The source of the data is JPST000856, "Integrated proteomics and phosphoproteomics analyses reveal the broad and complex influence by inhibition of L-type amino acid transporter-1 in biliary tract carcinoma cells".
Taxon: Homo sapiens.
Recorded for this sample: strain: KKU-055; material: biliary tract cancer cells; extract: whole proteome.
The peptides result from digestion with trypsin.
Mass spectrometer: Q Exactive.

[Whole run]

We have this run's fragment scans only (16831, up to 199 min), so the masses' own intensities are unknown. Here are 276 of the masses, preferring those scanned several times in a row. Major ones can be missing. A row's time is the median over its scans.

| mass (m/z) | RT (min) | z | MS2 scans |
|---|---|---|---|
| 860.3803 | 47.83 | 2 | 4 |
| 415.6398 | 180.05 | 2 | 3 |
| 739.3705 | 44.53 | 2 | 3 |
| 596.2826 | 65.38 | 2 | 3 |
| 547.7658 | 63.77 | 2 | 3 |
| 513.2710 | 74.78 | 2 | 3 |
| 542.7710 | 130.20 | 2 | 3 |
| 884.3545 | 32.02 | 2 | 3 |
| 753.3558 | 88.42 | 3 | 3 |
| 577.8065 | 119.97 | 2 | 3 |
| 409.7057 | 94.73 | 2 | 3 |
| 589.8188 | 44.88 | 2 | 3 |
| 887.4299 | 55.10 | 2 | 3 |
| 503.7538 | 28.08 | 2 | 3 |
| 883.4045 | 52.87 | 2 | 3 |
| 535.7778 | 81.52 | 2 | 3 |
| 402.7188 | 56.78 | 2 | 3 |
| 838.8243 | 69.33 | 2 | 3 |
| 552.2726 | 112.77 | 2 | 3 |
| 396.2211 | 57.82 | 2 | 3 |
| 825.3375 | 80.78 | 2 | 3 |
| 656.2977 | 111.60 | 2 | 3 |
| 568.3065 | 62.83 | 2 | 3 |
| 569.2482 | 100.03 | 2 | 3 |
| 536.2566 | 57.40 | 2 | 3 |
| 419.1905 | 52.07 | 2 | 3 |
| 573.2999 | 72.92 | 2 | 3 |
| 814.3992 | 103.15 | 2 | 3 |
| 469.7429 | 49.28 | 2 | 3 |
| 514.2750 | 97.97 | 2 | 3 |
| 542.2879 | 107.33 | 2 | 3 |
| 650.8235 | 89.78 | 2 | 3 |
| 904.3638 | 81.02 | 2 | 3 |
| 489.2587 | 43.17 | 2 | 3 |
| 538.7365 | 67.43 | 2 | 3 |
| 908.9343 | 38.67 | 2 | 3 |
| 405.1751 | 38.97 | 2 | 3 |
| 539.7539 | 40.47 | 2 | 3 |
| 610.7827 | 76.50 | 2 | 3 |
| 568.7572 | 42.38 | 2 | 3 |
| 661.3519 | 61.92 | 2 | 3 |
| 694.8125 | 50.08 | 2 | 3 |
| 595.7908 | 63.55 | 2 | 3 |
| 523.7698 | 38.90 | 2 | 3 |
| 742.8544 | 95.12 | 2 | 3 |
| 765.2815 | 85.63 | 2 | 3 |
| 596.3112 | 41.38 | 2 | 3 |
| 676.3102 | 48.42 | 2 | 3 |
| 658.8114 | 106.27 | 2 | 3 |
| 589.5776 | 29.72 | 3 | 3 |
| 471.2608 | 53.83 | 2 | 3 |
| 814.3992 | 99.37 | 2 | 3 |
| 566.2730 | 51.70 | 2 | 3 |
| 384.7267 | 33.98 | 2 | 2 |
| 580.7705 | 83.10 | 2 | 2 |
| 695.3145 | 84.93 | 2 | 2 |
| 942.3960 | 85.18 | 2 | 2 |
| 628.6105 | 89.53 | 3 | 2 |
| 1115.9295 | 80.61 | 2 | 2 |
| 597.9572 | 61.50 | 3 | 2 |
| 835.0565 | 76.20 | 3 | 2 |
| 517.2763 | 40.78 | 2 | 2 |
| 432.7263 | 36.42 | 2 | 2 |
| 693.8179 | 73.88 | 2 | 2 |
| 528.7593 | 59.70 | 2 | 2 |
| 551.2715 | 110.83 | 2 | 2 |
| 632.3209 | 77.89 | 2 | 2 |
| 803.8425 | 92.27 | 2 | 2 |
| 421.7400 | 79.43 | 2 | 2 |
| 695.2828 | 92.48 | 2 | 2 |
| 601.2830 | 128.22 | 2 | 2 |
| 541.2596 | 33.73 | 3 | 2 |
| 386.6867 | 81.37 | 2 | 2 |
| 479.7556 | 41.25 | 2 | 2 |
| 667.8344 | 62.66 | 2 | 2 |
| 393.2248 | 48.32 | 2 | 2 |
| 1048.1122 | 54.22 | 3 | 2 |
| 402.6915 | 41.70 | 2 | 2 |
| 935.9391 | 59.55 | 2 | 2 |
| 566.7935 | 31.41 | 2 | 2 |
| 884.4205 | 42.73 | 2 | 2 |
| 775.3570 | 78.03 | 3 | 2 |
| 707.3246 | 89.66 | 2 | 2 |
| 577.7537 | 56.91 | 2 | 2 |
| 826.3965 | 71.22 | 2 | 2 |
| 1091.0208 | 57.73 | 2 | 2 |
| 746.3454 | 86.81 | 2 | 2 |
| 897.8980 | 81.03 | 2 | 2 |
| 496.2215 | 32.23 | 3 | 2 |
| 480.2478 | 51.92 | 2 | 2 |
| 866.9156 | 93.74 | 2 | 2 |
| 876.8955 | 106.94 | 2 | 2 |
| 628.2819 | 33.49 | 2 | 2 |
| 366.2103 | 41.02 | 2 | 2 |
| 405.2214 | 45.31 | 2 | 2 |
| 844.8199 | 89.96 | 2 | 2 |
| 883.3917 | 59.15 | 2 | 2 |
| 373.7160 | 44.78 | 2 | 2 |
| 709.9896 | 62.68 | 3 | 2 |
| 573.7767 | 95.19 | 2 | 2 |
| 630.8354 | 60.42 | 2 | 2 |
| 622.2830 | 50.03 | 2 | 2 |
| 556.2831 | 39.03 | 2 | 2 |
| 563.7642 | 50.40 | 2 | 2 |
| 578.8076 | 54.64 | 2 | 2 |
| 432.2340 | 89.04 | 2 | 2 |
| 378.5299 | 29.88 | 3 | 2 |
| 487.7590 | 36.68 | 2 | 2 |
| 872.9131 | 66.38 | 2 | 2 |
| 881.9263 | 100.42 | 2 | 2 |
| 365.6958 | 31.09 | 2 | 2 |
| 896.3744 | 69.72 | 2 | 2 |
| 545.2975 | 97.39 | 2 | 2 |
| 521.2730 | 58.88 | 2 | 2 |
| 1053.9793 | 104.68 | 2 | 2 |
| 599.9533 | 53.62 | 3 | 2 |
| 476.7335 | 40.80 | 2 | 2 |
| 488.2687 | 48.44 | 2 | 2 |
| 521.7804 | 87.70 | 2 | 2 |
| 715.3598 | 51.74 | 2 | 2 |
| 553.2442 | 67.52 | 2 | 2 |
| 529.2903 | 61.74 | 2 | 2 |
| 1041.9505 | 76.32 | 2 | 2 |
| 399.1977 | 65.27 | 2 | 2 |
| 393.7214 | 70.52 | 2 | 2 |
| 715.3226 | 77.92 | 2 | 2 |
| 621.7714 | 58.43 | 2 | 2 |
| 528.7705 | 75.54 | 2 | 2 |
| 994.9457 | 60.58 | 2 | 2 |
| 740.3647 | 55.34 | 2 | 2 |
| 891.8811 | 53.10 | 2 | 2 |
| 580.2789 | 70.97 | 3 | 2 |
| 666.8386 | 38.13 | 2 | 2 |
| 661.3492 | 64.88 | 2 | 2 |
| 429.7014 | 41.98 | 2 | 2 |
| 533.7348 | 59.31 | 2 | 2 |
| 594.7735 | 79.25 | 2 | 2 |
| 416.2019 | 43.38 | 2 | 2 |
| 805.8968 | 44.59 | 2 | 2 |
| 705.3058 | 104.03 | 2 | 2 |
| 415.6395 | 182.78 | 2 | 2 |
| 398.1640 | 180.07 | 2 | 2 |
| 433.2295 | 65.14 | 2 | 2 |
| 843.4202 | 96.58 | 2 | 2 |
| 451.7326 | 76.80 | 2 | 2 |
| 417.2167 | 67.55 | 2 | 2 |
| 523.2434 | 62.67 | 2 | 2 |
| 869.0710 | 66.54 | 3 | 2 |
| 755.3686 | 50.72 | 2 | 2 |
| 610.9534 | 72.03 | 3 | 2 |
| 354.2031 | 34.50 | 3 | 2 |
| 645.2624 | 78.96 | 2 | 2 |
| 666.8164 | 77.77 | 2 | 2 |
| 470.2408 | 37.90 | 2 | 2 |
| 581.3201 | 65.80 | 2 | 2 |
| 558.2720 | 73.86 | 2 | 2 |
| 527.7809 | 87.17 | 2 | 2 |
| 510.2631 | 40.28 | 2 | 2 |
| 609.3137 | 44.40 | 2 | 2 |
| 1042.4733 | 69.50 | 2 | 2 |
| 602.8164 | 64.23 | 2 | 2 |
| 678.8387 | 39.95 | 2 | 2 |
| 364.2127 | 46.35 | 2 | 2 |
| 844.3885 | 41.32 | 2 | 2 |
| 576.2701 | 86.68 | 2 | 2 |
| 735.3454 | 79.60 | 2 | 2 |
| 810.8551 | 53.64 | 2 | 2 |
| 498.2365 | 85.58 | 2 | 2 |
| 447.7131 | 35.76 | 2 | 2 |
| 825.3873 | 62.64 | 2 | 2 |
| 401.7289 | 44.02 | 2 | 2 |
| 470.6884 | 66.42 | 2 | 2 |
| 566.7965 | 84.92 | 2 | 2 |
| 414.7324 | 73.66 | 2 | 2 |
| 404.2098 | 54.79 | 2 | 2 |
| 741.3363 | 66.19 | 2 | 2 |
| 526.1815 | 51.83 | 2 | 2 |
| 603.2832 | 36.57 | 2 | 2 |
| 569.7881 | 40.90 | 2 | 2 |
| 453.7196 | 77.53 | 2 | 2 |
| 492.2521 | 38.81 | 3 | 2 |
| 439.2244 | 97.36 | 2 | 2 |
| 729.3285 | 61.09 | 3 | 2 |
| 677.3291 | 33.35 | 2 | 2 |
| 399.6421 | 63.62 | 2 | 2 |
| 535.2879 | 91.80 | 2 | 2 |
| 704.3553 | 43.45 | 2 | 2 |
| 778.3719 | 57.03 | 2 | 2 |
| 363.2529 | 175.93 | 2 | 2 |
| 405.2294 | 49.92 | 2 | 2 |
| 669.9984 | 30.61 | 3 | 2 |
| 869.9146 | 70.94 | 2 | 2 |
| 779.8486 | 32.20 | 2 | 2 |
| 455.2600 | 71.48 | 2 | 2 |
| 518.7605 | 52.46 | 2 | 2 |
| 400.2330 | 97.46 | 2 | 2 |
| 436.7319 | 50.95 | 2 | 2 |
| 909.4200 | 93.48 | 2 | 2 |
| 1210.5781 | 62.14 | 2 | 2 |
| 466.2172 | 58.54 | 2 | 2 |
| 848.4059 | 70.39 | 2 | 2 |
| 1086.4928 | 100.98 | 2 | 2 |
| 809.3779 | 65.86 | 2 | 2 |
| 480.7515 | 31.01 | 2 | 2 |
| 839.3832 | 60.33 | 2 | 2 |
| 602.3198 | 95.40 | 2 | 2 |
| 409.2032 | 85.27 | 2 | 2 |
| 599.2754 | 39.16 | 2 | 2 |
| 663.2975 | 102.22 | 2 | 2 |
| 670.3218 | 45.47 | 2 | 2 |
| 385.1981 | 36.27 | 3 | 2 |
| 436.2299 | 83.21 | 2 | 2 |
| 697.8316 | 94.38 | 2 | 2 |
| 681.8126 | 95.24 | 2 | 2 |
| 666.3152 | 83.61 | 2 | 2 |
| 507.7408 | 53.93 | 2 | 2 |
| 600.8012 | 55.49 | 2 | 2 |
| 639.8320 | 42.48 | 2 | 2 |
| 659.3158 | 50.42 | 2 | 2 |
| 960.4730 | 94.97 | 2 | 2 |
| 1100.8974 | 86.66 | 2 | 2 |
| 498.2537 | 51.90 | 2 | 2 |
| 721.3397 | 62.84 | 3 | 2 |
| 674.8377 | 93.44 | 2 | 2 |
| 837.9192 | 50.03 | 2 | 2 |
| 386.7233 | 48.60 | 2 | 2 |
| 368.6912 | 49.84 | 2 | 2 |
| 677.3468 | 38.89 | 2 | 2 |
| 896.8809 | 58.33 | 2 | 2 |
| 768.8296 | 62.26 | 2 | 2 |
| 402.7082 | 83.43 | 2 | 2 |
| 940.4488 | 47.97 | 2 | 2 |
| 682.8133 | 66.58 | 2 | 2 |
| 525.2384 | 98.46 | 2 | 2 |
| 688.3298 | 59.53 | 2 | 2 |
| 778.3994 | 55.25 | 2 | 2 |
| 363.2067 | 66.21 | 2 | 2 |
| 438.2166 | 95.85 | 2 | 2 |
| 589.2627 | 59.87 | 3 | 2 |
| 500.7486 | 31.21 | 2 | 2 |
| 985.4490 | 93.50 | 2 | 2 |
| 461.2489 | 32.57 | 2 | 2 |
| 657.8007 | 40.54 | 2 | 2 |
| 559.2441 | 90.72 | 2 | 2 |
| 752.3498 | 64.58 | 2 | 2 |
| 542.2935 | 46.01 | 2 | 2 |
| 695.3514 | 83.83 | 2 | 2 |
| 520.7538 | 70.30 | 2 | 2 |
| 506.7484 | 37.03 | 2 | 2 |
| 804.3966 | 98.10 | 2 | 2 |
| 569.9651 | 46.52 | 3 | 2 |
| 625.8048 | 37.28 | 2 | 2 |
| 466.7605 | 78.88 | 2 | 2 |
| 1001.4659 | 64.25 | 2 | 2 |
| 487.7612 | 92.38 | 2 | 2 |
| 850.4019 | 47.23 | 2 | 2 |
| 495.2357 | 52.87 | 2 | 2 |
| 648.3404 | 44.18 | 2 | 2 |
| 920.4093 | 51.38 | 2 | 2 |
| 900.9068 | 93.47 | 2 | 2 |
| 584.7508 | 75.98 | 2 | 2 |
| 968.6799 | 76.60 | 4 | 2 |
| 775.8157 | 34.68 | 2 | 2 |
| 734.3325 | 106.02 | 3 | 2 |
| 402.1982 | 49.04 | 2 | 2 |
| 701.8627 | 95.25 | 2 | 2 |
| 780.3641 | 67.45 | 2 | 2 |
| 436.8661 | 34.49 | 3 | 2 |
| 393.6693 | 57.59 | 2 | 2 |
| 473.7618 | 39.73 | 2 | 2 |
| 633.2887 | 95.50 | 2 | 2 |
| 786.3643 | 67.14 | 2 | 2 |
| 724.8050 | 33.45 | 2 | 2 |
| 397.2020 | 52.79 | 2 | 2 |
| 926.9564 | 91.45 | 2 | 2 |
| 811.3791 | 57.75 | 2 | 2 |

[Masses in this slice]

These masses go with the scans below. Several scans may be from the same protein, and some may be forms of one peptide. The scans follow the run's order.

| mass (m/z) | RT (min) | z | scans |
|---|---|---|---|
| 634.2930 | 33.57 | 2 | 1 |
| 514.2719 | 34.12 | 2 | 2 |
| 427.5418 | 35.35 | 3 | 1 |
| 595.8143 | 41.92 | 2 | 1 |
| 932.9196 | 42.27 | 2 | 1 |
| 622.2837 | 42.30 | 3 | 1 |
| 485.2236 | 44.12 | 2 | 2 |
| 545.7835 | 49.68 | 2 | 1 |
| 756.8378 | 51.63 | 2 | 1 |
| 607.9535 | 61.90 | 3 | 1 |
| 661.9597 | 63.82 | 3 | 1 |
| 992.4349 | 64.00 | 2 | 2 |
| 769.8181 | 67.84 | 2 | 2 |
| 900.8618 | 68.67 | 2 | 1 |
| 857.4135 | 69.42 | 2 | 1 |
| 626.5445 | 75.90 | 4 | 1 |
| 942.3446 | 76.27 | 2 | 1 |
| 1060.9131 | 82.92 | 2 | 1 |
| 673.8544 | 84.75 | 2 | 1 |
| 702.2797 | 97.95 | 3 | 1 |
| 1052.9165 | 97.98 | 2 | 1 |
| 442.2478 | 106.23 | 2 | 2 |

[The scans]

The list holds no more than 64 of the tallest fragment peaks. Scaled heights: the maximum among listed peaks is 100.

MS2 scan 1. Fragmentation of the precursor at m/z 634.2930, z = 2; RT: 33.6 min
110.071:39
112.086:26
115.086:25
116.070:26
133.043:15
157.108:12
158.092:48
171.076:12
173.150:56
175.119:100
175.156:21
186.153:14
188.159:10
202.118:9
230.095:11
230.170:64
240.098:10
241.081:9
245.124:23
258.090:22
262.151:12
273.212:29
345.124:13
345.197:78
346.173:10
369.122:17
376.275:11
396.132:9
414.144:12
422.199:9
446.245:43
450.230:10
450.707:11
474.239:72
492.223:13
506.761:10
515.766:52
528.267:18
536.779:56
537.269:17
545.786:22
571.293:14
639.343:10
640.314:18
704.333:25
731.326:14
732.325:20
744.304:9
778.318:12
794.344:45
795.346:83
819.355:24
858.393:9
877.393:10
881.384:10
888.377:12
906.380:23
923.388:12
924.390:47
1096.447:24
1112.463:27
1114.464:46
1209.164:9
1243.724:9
Shortlist:
- [+229.1629]-DEPC[+57.0215]SSTSR (0.99)
Source protein: E3 ubiquitin-protein ligase UHRF1 (UHRF1, Q96T88)
Fragment ions:
112.086	imm. R-NH3
133.043	imm. C(cam)
157.108	y1-H2O
158.092	y1-NH3
175.119	y1
230.170	intact tag
245.124	y2-NH3
262.151	y2
345.124	internal PC[+57.0215]S
345.197	b1
346.173	y3-NH3
446.245	a2
450.230	y4
474.239	b2
571.293	b3
731.326	b4
794.344	y7
923.388	y8

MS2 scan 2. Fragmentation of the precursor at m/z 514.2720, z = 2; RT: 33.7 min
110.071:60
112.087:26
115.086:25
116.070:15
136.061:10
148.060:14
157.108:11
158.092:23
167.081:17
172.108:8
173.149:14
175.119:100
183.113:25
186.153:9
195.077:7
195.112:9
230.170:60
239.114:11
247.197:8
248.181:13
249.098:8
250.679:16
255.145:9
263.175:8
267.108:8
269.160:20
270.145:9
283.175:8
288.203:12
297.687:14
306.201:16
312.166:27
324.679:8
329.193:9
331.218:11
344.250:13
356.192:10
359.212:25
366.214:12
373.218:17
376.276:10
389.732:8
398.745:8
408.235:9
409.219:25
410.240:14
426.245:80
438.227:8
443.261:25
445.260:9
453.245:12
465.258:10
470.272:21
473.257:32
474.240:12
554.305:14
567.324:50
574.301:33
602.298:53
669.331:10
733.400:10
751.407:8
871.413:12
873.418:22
Shortlist:
- [+229.1629]-ENEPPGR (0.98)
Source protein: Sororin (CDCA5, Q96FF9)
Fragment ions:
112.087	imm. R-NH3
157.108	y1-H2O
158.092	y1-NH3
175.119	y1
230.170	intact tag
312.166	y3-NH3
329.193	y3
331.218	a1
359.212	b1
408.235	y4-H2O
409.219	y4-NH3
426.245	y4
445.260	a2
473.257	b2
574.301	a3
602.298	b3
669.331	y6

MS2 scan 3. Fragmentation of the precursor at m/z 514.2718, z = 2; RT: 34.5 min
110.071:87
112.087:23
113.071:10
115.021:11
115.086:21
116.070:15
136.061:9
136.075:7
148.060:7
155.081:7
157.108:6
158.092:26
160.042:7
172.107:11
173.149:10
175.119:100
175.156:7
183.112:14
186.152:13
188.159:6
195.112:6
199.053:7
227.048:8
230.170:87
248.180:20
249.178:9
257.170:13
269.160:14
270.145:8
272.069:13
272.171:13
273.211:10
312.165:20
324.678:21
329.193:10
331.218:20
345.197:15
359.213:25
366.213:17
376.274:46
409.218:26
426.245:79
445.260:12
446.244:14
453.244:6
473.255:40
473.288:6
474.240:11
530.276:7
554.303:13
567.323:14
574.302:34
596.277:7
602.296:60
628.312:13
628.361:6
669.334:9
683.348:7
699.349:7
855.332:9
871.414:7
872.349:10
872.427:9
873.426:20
Same precursor as scan 2. Recurring here: that scan's b1, b2, b3, y1, y3, y4 and y6.
Shortlist:
- [+229.1629]-ENEPPGR (0.95)
Source protein: Sororin (CDCA5, Q96FF9)
Fragment ions:
112.087	imm. R-NH3
157.108	y1-H2O
158.092	y1-NH3
175.119	y1
230.170	intact tag
312.165	y3-NH3
329.193	y3
331.218	a1
359.213	b1
409.218	y4-NH3
426.245	y4
445.260	a2
473.255	b2
574.302	a3
602.296	b3
669.334	y6
699.349	b4

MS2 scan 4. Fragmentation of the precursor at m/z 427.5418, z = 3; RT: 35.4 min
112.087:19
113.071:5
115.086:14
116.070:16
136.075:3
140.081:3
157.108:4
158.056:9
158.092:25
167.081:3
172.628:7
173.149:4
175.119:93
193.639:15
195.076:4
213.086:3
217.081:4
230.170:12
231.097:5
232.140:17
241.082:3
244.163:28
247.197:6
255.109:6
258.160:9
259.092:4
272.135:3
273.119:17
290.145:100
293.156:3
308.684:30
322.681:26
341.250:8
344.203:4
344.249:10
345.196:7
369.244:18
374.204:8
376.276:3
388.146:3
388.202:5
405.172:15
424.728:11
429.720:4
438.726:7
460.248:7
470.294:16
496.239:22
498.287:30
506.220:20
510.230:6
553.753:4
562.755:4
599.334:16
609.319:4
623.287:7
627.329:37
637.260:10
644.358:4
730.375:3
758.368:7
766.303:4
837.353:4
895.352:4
Shortlist:
- [+229.1629]-REEMTDDR (0.99)
Source protein: N-alpha-acetyltransferase 40 (NAA40, Q86UY6)
Fragment ions:
112.087	imm. R-NH3
157.108	y1-H2O
158.092	y1-NH3
175.119	y1
193.639	b1++
217.081	internal TD
230.170	intact tag
231.097	internal EE-CO
241.082	internal EE-H2O
258.160	b2++
259.092	internal EE
272.135	y2-H2O
273.119	y2-NH3
290.145	y2
322.681	b3++
388.146	y3-NH3
388.202	b4++
405.172	y3
429.720	b5-H2O++
438.726	b5++
496.239	b6++
498.287	b2-NH3
506.220	y4
553.753	b7++
627.329	b3-NH3
637.260	y5
644.358	b3
758.368	b4-NH3
766.303	y6
895.352	y7

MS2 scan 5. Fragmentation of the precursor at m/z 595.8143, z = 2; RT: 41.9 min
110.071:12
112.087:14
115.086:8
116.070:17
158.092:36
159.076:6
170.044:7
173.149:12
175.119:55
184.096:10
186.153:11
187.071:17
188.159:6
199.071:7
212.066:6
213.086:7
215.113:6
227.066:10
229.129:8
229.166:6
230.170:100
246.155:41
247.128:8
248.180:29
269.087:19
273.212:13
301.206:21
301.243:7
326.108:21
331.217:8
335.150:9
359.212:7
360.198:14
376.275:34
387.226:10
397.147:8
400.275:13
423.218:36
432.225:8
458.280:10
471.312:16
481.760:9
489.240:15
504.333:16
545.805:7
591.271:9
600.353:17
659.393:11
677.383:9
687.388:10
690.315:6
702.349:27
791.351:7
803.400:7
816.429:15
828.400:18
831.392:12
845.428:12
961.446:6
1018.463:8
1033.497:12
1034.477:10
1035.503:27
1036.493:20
Shortlist:
- [+229.1629]-AVAESEEAR (0.99)
Source protein: Rootletin (CROCC, Q5TZA2)
Fragment ions:
112.087	imm. R-NH3
158.092	y1-NH3
175.119	y1
229.129	y2-NH3
230.170	intact tag
246.155	y2
273.212	a1
301.206	b1
400.275	b2
471.312	b3
591.271	y5
600.353	b4
659.393	a5
687.388	b5
791.351	y7
816.429	b6
Further peaks fit a co-eluting peptide: [+229.1629]-VEEDEAGGR (2+, m/z 595.80): y4 360.198, b2 458.280, y5 489.240, b4 702.349, b5 831.392

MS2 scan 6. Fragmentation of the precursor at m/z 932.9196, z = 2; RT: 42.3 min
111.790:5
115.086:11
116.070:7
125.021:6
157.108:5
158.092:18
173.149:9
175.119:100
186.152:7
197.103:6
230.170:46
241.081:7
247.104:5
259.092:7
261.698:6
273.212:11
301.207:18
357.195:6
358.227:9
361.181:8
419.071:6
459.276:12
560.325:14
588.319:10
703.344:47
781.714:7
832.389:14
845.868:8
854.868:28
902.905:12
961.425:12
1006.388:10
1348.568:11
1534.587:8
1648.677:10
Shortlist:
- [+229.1629]-AGTEDEEEEEEGRR (0.99)
Source protein: Proteasome assembly chaperone 1 (PSMG1, O95456)
Fragment ions:
157.108	y1-H2O
158.092	y1-NH3
175.119	y1
230.170	intact tag
241.081	internal EE-H2O
259.092	internal EE
273.212	a1
301.207	b1
358.227	b2
459.276	b3
560.325	a4
588.319	b4
703.344	b5
832.389	b6
845.868	b13++
961.425	b7
1348.568	b10

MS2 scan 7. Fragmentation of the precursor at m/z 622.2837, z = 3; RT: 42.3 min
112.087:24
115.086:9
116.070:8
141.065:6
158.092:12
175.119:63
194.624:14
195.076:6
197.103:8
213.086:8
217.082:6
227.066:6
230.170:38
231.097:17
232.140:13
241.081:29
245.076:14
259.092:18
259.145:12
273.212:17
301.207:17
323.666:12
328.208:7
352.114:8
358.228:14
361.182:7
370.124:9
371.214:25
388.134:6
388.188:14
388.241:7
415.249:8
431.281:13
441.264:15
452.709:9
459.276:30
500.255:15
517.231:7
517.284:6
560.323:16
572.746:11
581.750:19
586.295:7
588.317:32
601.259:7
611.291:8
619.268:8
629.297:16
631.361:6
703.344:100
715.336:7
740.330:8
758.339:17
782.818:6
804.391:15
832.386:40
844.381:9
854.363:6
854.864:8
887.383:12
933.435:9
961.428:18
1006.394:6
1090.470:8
The same neutral mass as scan 6, in a different charge state and at about the same time. Shared peaks include that scan's b1, b2, b3, b4, b5, b6, b7 and y1.
Shortlist:
- [+229.1629]-AGTEDEEEEEEGRR (0.99)
Source protein: Proteasome assembly chaperone 1 (PSMG1, O95456)
Fragment ions:
112.087	imm. R-NH3
158.092	y1-NH3
175.119	y1
194.624	y3++
213.086	internal TE-H2O
217.082	internal ED-CO
227.066	internal ED-H2O
230.170	intact tag
231.097	internal TE
241.081	internal EE-H2O
245.076	internal ED
259.092	internal EE
259.145	y4++
273.212	a1
301.207	b1
323.666	y5++
358.228	b2
370.124	internal EEE-H2O
371.214	y3-NH3
388.134	internal EEE
388.188	y6++
388.241	y3
431.281	a3
441.264	b3-H2O
452.709	y7++
459.276	b3
500.255	y4-NH3
517.231	y8++
517.284	y4
560.323	a4
572.746	y9-H2O++
581.750	y9++
588.317	b4
629.297	y5-NH3
703.344	b5
758.339	y6-NH3
782.818	y13++
804.391	a6
832.386	b6
887.383	y7-NH3
933.435	a7
961.428	b7
1090.470	b8

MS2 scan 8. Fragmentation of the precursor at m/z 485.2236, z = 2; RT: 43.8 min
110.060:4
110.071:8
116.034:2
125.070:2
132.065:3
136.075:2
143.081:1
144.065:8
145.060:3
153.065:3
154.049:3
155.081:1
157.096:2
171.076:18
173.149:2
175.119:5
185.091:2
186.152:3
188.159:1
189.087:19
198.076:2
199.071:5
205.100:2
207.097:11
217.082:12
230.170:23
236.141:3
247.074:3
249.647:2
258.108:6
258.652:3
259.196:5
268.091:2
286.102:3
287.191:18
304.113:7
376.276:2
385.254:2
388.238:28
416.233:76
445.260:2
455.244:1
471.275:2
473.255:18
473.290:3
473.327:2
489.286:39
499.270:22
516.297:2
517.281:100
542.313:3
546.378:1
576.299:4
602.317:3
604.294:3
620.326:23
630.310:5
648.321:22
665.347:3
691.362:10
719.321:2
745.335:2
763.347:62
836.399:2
Shortlist:
- [+229.1629]-GETMDTS (0.95)
Source protein: RuvB-like 2 (RUVBL2, Q9Y230)
Fragment ions:
189.087	y2-H2O
199.071	internal DT-H2O
207.097	y2
217.082	internal DT
230.170	intact tag
247.074	internal MD
259.196	a1
287.191	b1
304.113	y3-H2O
388.238	a2
416.233	b2
489.286	a3
499.270	b3-H2O
517.281	b3
620.326	a4
630.310	b4-H2O
648.321	b4
745.335	b5-H2O
763.347	b5

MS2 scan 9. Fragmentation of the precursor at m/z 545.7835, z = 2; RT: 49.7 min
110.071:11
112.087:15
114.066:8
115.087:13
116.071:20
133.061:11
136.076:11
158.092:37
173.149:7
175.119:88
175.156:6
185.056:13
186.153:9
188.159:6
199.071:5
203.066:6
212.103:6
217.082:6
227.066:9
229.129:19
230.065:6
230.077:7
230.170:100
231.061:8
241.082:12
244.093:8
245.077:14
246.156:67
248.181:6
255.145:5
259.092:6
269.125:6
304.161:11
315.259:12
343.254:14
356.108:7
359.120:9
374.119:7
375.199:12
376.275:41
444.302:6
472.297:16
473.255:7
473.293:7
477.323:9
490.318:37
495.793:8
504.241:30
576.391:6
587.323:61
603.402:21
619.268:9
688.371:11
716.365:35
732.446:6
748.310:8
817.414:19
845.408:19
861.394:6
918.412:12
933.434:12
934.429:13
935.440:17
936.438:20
Shortlist:
- [+229.1629]-LEDEEAR (0.99)
Source protein: tRNA (guanosine(18)-2'-O)-methyltransferase TARBP1 (TARBP1, Q13395)
Fragment ions:
112.087	imm. R-NH3
158.092	y1-NH3
175.119	y1
217.082	internal ED-CO
227.066	internal ED-H2O
229.129	y2-NH3
230.170	intact tag
241.082	internal EE-H2O
245.077	internal ED
246.156	y2
259.092	internal EE
315.259	a1
343.254	b1
356.108	internal EDE-H2O
374.119	internal EDE
375.199	y3
444.302	a2
472.297	b2
504.241	y4
587.323	b3
619.268	y5
688.371	a4
716.365	b4
748.310	y6
817.414	a5
845.408	b5

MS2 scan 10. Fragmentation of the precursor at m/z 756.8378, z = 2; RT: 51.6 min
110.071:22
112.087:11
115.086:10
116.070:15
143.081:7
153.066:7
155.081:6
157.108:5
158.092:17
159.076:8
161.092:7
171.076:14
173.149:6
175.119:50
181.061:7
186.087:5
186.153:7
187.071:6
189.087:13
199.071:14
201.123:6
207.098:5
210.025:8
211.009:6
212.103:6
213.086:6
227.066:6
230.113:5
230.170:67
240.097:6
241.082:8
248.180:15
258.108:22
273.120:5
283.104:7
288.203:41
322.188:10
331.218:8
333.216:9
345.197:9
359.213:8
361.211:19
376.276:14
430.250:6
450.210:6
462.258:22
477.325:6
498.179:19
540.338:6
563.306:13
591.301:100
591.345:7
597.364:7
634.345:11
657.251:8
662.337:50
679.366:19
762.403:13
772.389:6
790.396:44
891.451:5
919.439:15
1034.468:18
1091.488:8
Shortlist:
- [+229.1629]-MTEAQEDGQSTS (0.99)
Source protein: Endoplasmin (HSP90B1, P14625)
Fragment ions:
189.087	y2-H2O
207.098	y2
230.170	intact tag
273.120	internal GQS
333.216	a1
361.211	b1
462.258	b2
563.306	a3
591.301	b3
634.345	a4
662.337	b4
762.403	a5
772.389	b5-H2O
790.396	b5
919.439	b6
1034.468	b7
1091.488	b8

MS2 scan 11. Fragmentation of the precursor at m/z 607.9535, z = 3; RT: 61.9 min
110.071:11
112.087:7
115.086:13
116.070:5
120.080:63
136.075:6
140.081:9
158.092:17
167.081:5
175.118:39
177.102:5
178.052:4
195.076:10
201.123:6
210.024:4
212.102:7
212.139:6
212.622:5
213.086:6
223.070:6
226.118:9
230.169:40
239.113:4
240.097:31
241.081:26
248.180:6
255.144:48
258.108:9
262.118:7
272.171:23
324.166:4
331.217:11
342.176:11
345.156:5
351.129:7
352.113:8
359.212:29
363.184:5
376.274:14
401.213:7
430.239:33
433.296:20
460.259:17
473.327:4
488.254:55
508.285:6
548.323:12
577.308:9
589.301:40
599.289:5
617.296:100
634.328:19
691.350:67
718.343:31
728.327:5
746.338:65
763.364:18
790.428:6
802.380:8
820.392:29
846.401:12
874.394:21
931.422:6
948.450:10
Shortlist:
- [+229.1629]-EEEEQQEGGFASPR (0.99)
Source protein: E3 ubiquitin-protein ligase UHRF1 (UHRF1, Q96T88)
Fragment ions:
112.087	imm. R-NH3
120.080	imm. F
158.092	y1-NH3
175.118	y1
230.169	intact tag
240.097	internal EQ-H2O
255.144	y2-NH3
258.108	internal EQ
262.118	internal GGF
272.171	y2
331.217	a1
342.176	y3-NH3
359.212	b1
430.239	y4
460.259	a2
488.254	b2
577.308	y5
589.301	a3
599.289	b3-H2O
617.296	b3
634.328	y6
691.350	y7
718.343	a4
728.327	b4-H2O
746.338	b4
802.380	y8-H2O
820.392	y8
846.401	a5
874.394	b5
931.422	y9-NH3
948.450	y9

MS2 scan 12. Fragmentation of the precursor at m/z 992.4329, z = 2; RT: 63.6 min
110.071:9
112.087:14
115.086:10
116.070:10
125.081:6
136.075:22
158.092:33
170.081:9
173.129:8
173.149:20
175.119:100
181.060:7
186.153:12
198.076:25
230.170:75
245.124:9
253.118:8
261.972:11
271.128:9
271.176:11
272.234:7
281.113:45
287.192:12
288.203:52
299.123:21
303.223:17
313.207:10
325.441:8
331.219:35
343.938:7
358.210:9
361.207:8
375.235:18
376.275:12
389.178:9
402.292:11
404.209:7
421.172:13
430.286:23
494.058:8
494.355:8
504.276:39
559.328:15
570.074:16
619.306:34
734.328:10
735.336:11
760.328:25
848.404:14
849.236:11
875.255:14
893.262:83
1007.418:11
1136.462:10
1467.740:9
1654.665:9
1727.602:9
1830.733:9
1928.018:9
Shortlist:
- [+229.1629]-TVEC[+57.0215]EEGSEDDESLR (0.99)
Source protein: Cleavage and polyadenylation specificity factor subunit 3 (CPSF3, Q9UKF6)
Fragment ions:
112.087	imm. R-NH3
158.092	y1-NH3
175.119	y1
230.170	intact tag
271.176	y2-NH3
288.203	y2
303.223	a1
331.219	b1
358.210	y3-NH3
375.235	y3
402.292	a2
430.286	b2
504.276	y4
559.328	b3
619.306	y5
734.328	y6
848.404	b5
1007.418	y9
1136.462	y10

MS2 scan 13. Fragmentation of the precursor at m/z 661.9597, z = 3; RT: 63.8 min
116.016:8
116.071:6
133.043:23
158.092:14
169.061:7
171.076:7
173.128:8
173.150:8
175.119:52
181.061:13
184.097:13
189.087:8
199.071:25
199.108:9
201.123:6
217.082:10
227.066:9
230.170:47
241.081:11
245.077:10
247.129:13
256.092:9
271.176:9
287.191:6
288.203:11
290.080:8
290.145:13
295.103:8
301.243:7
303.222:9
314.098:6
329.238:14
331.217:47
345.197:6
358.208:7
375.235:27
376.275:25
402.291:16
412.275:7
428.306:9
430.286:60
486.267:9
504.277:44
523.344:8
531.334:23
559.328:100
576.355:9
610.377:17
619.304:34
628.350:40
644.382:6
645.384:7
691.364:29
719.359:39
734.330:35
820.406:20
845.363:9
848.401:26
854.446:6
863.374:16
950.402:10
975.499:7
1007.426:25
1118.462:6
The same neutral mass as scan 12, at another charge and at about the same time. Recurring here: that scan's b5, y1, y2, y3, y4, y5, y6 and y9.
Shortlist:
- [+229.1629]-TVEC[+57.0215]EEGSEDDESLR (0.99)
Source protein: Cleavage and polyadenylation specificity factor subunit 3 (CPSF3, Q9UKF6)
Fragment ions:
133.043	imm. C(cam)
158.092	y1-NH3
173.128	internal SL-CO
175.119	y1
189.087	internal SE-CO
199.071	internal SE-H2O
201.123	internal SL
217.082	internal SE
227.066	internal ED-H2O
230.170	intact tag
245.077	internal ED
271.176	y2-NH3
288.203	y2
290.080	internal EC[+57.0215]
303.222	a1
331.217	b1
358.208	y3-NH3
375.235	y3
402.291	a2
412.275	b2-H2O
430.286	b2
486.267	y4-H2O
504.277	y4
531.334	a3
559.328	b3
619.304	y5
691.364	a4
719.359	b4
734.330	y6
820.406	a5
845.363	y7-H2O
848.401	b5
863.374	y7
950.402	y8
1007.426	y9
1118.462	y10-H2O

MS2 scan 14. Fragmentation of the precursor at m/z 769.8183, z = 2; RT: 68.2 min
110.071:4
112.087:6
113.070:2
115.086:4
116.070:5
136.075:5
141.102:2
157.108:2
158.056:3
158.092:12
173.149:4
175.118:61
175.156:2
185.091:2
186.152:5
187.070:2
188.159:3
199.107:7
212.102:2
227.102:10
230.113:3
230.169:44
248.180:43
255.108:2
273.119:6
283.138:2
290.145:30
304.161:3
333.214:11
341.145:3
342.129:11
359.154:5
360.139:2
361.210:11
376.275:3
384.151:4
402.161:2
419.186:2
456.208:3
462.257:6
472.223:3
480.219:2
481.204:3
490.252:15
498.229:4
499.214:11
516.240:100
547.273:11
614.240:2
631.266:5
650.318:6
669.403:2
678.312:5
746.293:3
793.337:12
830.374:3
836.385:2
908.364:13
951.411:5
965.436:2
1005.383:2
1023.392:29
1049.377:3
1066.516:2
Shortlist:
- [+229.1629]-MEGMDDDPEDR (0.99)
Source protein: Tight junction protein 2 (TJP2, Q9UDY2)
Fragment ions:
112.087	imm. R-NH3
157.108	y1-H2O
158.092	y1-NH3
175.118	y1
187.070	internal EG
199.107	internal PE-CO
227.102	internal PE
230.169	intact tag
273.119	y2-NH3
290.145	y2
333.214	a1
342.129	internal DPE
361.210	b1
402.161	y3-NH3
419.186	y3
462.257	a2
490.252	b2
498.229	y4-H2O
499.214	y4-NH3
516.240	y4
547.273	b3
614.240	y5-NH3
631.266	y5
650.318	a4
678.312	b4
746.293	y6
793.337	b5
908.364	b6
1005.383	b7-H2O
1023.392	b7
1049.377	y9

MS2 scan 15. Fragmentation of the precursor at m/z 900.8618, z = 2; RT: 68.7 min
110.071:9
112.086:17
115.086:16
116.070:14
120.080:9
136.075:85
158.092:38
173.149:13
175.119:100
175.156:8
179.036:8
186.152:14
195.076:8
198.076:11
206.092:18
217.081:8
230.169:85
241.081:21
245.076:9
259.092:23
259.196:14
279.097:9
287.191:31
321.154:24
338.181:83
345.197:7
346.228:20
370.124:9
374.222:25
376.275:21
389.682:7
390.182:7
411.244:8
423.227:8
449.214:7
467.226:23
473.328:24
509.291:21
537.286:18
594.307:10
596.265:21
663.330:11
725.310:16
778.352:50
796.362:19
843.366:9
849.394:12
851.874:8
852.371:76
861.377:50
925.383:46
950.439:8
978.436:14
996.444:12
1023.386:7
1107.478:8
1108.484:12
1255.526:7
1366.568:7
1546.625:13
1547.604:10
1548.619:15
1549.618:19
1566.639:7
Shortlist:
- [+229.1629]-GSYGS[+79.9663]DAEEEEYR (0.99)
Source protein: Tight junction protein 2 (TJP2, Q9UDY2)
Fragment ions:
112.086	imm. R-NH3
136.075	imm. Y
158.092	y1-NH3
175.119	y1
230.169	intact tag
241.081	internal EE-H2O
259.092	internal EE
259.196	a1
287.191	b1
321.154	y2-NH3
338.181	y2
346.228	a2
374.222	b2
449.214	y3-H2O
467.226	y3
509.291	a3
537.286	b3
594.307	b4
596.265	y4
663.330	b5-H3PO4
725.310	y5
778.352	b6-H3PO4
849.394	b7-H3PO4
851.874	p-H3PO4++
925.383	y7
978.436	b8-H3PO4
1023.386	y8-NH3
1107.478	b9-H3PO4

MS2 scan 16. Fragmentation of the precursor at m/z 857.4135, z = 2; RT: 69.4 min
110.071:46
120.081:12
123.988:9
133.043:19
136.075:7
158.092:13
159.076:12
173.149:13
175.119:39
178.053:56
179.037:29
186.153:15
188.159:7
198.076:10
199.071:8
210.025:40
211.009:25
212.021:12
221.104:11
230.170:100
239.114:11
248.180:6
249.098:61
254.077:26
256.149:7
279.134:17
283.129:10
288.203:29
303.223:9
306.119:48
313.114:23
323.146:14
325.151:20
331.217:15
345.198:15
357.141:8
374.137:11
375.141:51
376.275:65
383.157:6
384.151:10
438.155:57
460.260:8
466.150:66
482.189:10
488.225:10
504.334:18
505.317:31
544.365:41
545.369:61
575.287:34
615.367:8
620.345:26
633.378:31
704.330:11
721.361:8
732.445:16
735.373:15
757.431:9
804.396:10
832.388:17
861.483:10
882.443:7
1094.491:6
Shortlist:
- [+229.1629]-TEDEQFN[+0.9840]DEK[+229.1629] (0.99)
Source protein: Calcium-binding protein 39 (CAB39, Q9Y376)
Fragment ions:
120.081	imm. F
230.170	intact tag
303.223	a1
331.217	b1
376.275	y1
460.260	b2
505.317	y2
575.287	b3
620.345	y3
704.330	b4
735.373	y4
804.396	a5
832.388	b5
882.443	y5
1094.491	b7

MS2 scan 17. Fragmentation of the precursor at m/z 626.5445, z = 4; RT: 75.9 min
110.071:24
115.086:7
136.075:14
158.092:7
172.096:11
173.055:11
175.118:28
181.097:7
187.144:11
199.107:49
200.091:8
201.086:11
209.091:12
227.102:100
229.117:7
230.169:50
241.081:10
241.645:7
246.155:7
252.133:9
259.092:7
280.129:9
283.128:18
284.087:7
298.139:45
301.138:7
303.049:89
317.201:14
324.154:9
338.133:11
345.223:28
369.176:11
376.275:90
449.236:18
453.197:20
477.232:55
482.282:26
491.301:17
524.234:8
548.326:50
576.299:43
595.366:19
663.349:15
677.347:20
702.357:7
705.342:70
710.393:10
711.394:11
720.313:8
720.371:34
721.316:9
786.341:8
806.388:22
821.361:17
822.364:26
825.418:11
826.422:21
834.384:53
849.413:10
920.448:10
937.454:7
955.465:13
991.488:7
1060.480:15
Shortlist:
- [+229.1629]-SC[+57.0215]VEEPEPEPEAAEGDGDK[+229.1629] (0.99)
Source protein: Hepatoma-derived growth factor (HDGF, P51858)
Fragment ions:
230.169	intact tag
246.155	y2++
280.129	internal PEA-H2O
298.139	internal PEA
317.201	b1
324.154	internal PEP
369.176	internal PEAA
376.275	y1
449.236	a2
453.197	internal EPEP
477.232	b2
491.301	y2
524.234	internal PEPEA
548.326	y3
576.299	b3
663.349	y4
677.347	a4
702.357	y5-H2O
705.342	b4
720.371	y5
806.388	a5
834.384	b5
849.413	y6
920.448	y7
991.488	y8
1060.480	b7

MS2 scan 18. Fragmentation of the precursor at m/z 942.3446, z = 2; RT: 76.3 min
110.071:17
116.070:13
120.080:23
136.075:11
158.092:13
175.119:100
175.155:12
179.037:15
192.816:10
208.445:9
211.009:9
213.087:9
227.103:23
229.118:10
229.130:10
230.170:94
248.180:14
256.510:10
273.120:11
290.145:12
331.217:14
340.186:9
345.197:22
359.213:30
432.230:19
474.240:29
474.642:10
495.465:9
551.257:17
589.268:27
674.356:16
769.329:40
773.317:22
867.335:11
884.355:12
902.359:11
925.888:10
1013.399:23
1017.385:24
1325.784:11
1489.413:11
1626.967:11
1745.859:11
Shortlist:
- [+229.1629]-EDDS[+79.9663]DEDMSNFDR (0.99)
Source protein: Prostaglandin E synthase 3 (PTGES3, Q15185)
Fragment ions:
120.080	imm. F
158.092	y1-NH3
175.119	y1
230.170	intact tag
273.120	y2-NH3
290.145	y2
331.217	a1
359.213	b1
474.240	b2
551.257	y4
589.268	b3
769.329	y6
773.317	b5-H3PO4
867.335	y7-NH3
884.355	y7
902.359	b6-H3PO4
1013.399	y8
1017.385	b7-H3PO4

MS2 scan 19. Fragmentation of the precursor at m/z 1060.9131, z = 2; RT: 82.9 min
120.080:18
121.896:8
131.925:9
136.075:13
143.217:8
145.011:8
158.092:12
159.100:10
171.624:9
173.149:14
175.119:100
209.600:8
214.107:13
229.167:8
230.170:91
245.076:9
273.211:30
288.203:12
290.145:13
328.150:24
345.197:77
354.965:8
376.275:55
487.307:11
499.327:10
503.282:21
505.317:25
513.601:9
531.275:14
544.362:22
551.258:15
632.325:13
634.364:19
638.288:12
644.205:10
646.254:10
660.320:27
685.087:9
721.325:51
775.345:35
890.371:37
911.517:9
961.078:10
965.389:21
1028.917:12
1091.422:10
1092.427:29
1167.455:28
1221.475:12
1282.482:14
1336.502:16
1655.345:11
Against scan 18, this peptide measures about 237.14 Da heavier. The peaks in common include scan 18's y1, y2 and y4.
Shortlist:
- [+229.1629]-DWEDDSDEDM[+15.9949]SNFDR (0.99)
Source protein: Prostaglandin E synthase 3 (PTGES3, Q15185)
Fragment ions:
120.080	imm. F
158.092	y1-NH3
175.119	y1
230.170	intact tag
245.076	internal ED
290.145	y2
345.197	b1
503.282	a2
531.275	b2
551.258	y4
632.325	a3
638.288	y5
660.320	b3
721.325	y6-CH4SO
775.345	b4
890.371	b5
965.389	y8-CH4SO
1028.917	p-CH4SO++
1092.427	b7
1167.455	y10-CH4SO
1221.475	b8
1282.482	y11-CH4SO
1336.502	b9

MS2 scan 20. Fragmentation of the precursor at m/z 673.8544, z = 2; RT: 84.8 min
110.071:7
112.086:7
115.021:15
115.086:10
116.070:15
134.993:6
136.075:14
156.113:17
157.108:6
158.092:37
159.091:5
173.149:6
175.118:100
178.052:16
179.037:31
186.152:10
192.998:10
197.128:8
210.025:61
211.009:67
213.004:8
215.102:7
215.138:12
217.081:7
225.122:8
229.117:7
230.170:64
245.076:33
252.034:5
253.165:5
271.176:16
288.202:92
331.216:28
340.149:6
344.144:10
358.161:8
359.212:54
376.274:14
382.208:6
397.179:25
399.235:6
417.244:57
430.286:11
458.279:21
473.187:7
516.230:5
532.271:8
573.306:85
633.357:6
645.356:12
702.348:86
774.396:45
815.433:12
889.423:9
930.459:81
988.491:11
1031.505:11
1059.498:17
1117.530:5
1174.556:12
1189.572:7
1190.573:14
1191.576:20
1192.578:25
Shortlist:
- [+229.1629]-EVDEIDEIR (0.99)
Source protein: Transcription elongation factor A protein-like 9 (TCEAL9, Q9UHQ7)
Fragment ions:
112.086	imm. R-NH3
157.108	y1-H2O
158.092	y1-NH3
175.118	y1
215.102	internal VD
217.081	internal DE-CO
229.117	internal ID
230.170	intact tag
245.076	internal DE
271.176	y2-NH3
288.202	y2
331.216	a1
340.149	internal DEI-H2O
344.144	internal VDE
358.161	internal DEI
359.212	b1
399.235	y3-H2O
417.244	y3
430.286	a2
458.279	b2
473.187	internal DEID
532.271	y4
573.306	b3
645.356	y5
702.348	b4
774.396	y6
815.433	b5
889.423	y7
930.459	b6
988.491	y8
1031.505	a7
1059.498	b7

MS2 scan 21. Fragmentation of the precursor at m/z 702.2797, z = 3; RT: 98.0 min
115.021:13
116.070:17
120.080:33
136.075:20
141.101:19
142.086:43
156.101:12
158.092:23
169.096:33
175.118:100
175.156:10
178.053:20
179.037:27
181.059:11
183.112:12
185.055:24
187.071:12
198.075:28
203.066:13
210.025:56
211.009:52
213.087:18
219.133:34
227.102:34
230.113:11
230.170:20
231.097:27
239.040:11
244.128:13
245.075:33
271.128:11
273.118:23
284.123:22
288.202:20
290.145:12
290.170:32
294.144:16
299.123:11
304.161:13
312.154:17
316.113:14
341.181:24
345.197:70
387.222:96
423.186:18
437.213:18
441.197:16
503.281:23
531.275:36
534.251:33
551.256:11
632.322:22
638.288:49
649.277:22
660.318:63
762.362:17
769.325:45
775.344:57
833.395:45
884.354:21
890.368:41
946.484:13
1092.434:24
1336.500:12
Compared with scan 19, this peptide measures about 15.99 Da lighter. The peaks in common include that scan's b4, b5, b7, b9, y1, y2, y4 and y5.
Shortlist:
- [+229.1629]-DWEDDSDEDMSNFDR (0.99)
Source protein: Prostaglandin E synthase 3 (PTGES3, Q15185)
Fragment ions:
120.080	imm. F
158.092	y1-NH3
175.118	y1
230.170	intact tag
273.118	y2-NH3
290.145	y2
345.197	b1
437.213	y3
503.281	a2
531.275	b2
551.256	y4
632.322	a3
638.288	y5
660.318	b3
769.325	y6
775.344	b4
884.354	y7
890.368	b5
1092.434	b7
1336.500	b9

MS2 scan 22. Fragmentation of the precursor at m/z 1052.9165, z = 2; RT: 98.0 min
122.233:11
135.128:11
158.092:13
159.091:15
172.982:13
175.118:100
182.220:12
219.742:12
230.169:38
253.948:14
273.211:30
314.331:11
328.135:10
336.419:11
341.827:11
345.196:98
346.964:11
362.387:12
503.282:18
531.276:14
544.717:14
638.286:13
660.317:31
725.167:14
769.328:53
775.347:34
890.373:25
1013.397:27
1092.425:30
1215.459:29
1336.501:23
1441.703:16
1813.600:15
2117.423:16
Same neutral mass as scan 21, in a different charge state and at about the same time. Shared peaks include that scan's b3, b4, b5, b7, b9, y1, y5 and y6.
Shortlist:
- [+229.1629]-DWEDDSDEDMSNFDR (0.99)
Source protein: Prostaglandin E synthase 3 (PTGES3, Q15185)
Fragment ions:
158.092	y1-NH3
159.091	imm. W
175.118	y1
230.169	intact tag
345.196	b1
503.282	a2
531.276	b2
638.286	y5
660.317	b3
769.328	y6
775.347	b4
890.373	b5
1013.397	y8
1092.425	b7
1215.459	y10
1336.501	b9

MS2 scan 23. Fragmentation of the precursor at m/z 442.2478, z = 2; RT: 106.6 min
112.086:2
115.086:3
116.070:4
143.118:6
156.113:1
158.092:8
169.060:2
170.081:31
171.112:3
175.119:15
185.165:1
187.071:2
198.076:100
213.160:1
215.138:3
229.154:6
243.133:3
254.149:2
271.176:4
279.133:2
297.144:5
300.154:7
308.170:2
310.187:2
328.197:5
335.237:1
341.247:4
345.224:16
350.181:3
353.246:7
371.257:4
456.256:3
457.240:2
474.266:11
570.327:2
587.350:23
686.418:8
Shortlist: unknown

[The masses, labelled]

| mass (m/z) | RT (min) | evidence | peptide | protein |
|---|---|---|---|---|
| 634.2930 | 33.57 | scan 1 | [+229.1629]-DEPC[+57.0215]SSTSR | UHRF1 |
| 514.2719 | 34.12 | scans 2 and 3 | [+229.1629]-ENEPPGR | CDCA5 |
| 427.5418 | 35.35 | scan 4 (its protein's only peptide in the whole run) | [+229.1629]-REEMTDDR | NAA40 (rests on one peptide) |
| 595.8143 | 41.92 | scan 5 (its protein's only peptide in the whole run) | [+229.1629]-AVAESEEAR | CROCC (rests on one peptide) |
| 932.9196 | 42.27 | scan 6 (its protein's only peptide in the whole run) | [+229.1629]-AGTEDEEEEEEGRR | PSMG1 (rests on one peptide) |
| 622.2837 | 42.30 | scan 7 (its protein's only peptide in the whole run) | [+229.1629]-AGTEDEEEEEEGRR | PSMG1 (rests on one peptide) |
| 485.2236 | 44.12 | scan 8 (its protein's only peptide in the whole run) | [+229.1629]-GETMDTS | RUVBL2 (rests on one peptide) |
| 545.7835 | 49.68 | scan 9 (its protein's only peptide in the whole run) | [+229.1629]-LEDEEAR | TARBP1 (rests on one peptide) |
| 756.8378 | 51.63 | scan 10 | [+229.1629]-MTEAQEDGQSTS | HSP90B1 |
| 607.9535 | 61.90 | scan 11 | [+229.1629]-EEEEQQEGGFASPR | UHRF1 |
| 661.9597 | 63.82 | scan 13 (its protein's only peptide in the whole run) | [+229.1629]-TVEC[+57.0215]EEGSEDDESLR | CPSF3 (rests on one peptide) |
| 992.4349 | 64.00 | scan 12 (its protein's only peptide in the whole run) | [+229.1629]-TVEC[+57.0215]EEGSEDDESLR | CPSF3 (rests on one peptide) |
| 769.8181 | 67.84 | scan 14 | [+229.1629]-MEGMDDDPEDR | TJP2 |
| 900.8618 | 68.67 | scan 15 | [+229.1629]-GSYGS[+79.9663]DAEEEEYR | TJP2 |
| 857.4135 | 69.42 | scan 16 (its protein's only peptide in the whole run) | [+229.1629]-TEDEQFN[+0.9840]DEK[+229.1629] | CAB39 (rests on one peptide) |
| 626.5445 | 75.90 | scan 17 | [+229.1629]-SC[+57.0215]VEEPEPEPEAAEGDGDK[+229.1629] | HDGF |
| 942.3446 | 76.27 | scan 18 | [+229.1629]-EDDS[+79.9663]DEDMSNFDR | PTGES3 |
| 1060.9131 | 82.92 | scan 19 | [+229.1629]-DWEDDSDEDM[+15.9949]SNFDR | PTGES3 |
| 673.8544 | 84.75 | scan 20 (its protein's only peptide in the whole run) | [+229.1629]-EVDEIDEIR | TCEAL9 (rests on one peptide) |
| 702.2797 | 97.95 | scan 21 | [+229.1629]-DWEDDSDEDMSNFDR | PTGES3 |
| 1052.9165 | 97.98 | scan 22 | [+229.1629]-DWEDDSDEDMSNFDR | PTGES3 |
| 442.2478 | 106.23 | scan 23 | no label | - |

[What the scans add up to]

- Scans 1 and 11: 2 peptides of E3 ubiquitin-protein ligase UHRF1 (UHRF1, Q96T88). These scans cover residues 167-175 and 628-641 of its 793 residues.
- Scans 14 and 15: 2 peptides of Tight junction protein 2 (TJP2, Q9UDY2). These scans cover residues 890-900 and 1155-1167 of its 1190 residues.
- Scans 18, 19, 21 and 22: 2 peptides of Prostaglandin E synthase 3 (PTGES3, Q15185). These scans cover residues 108-122 of its 160 residues.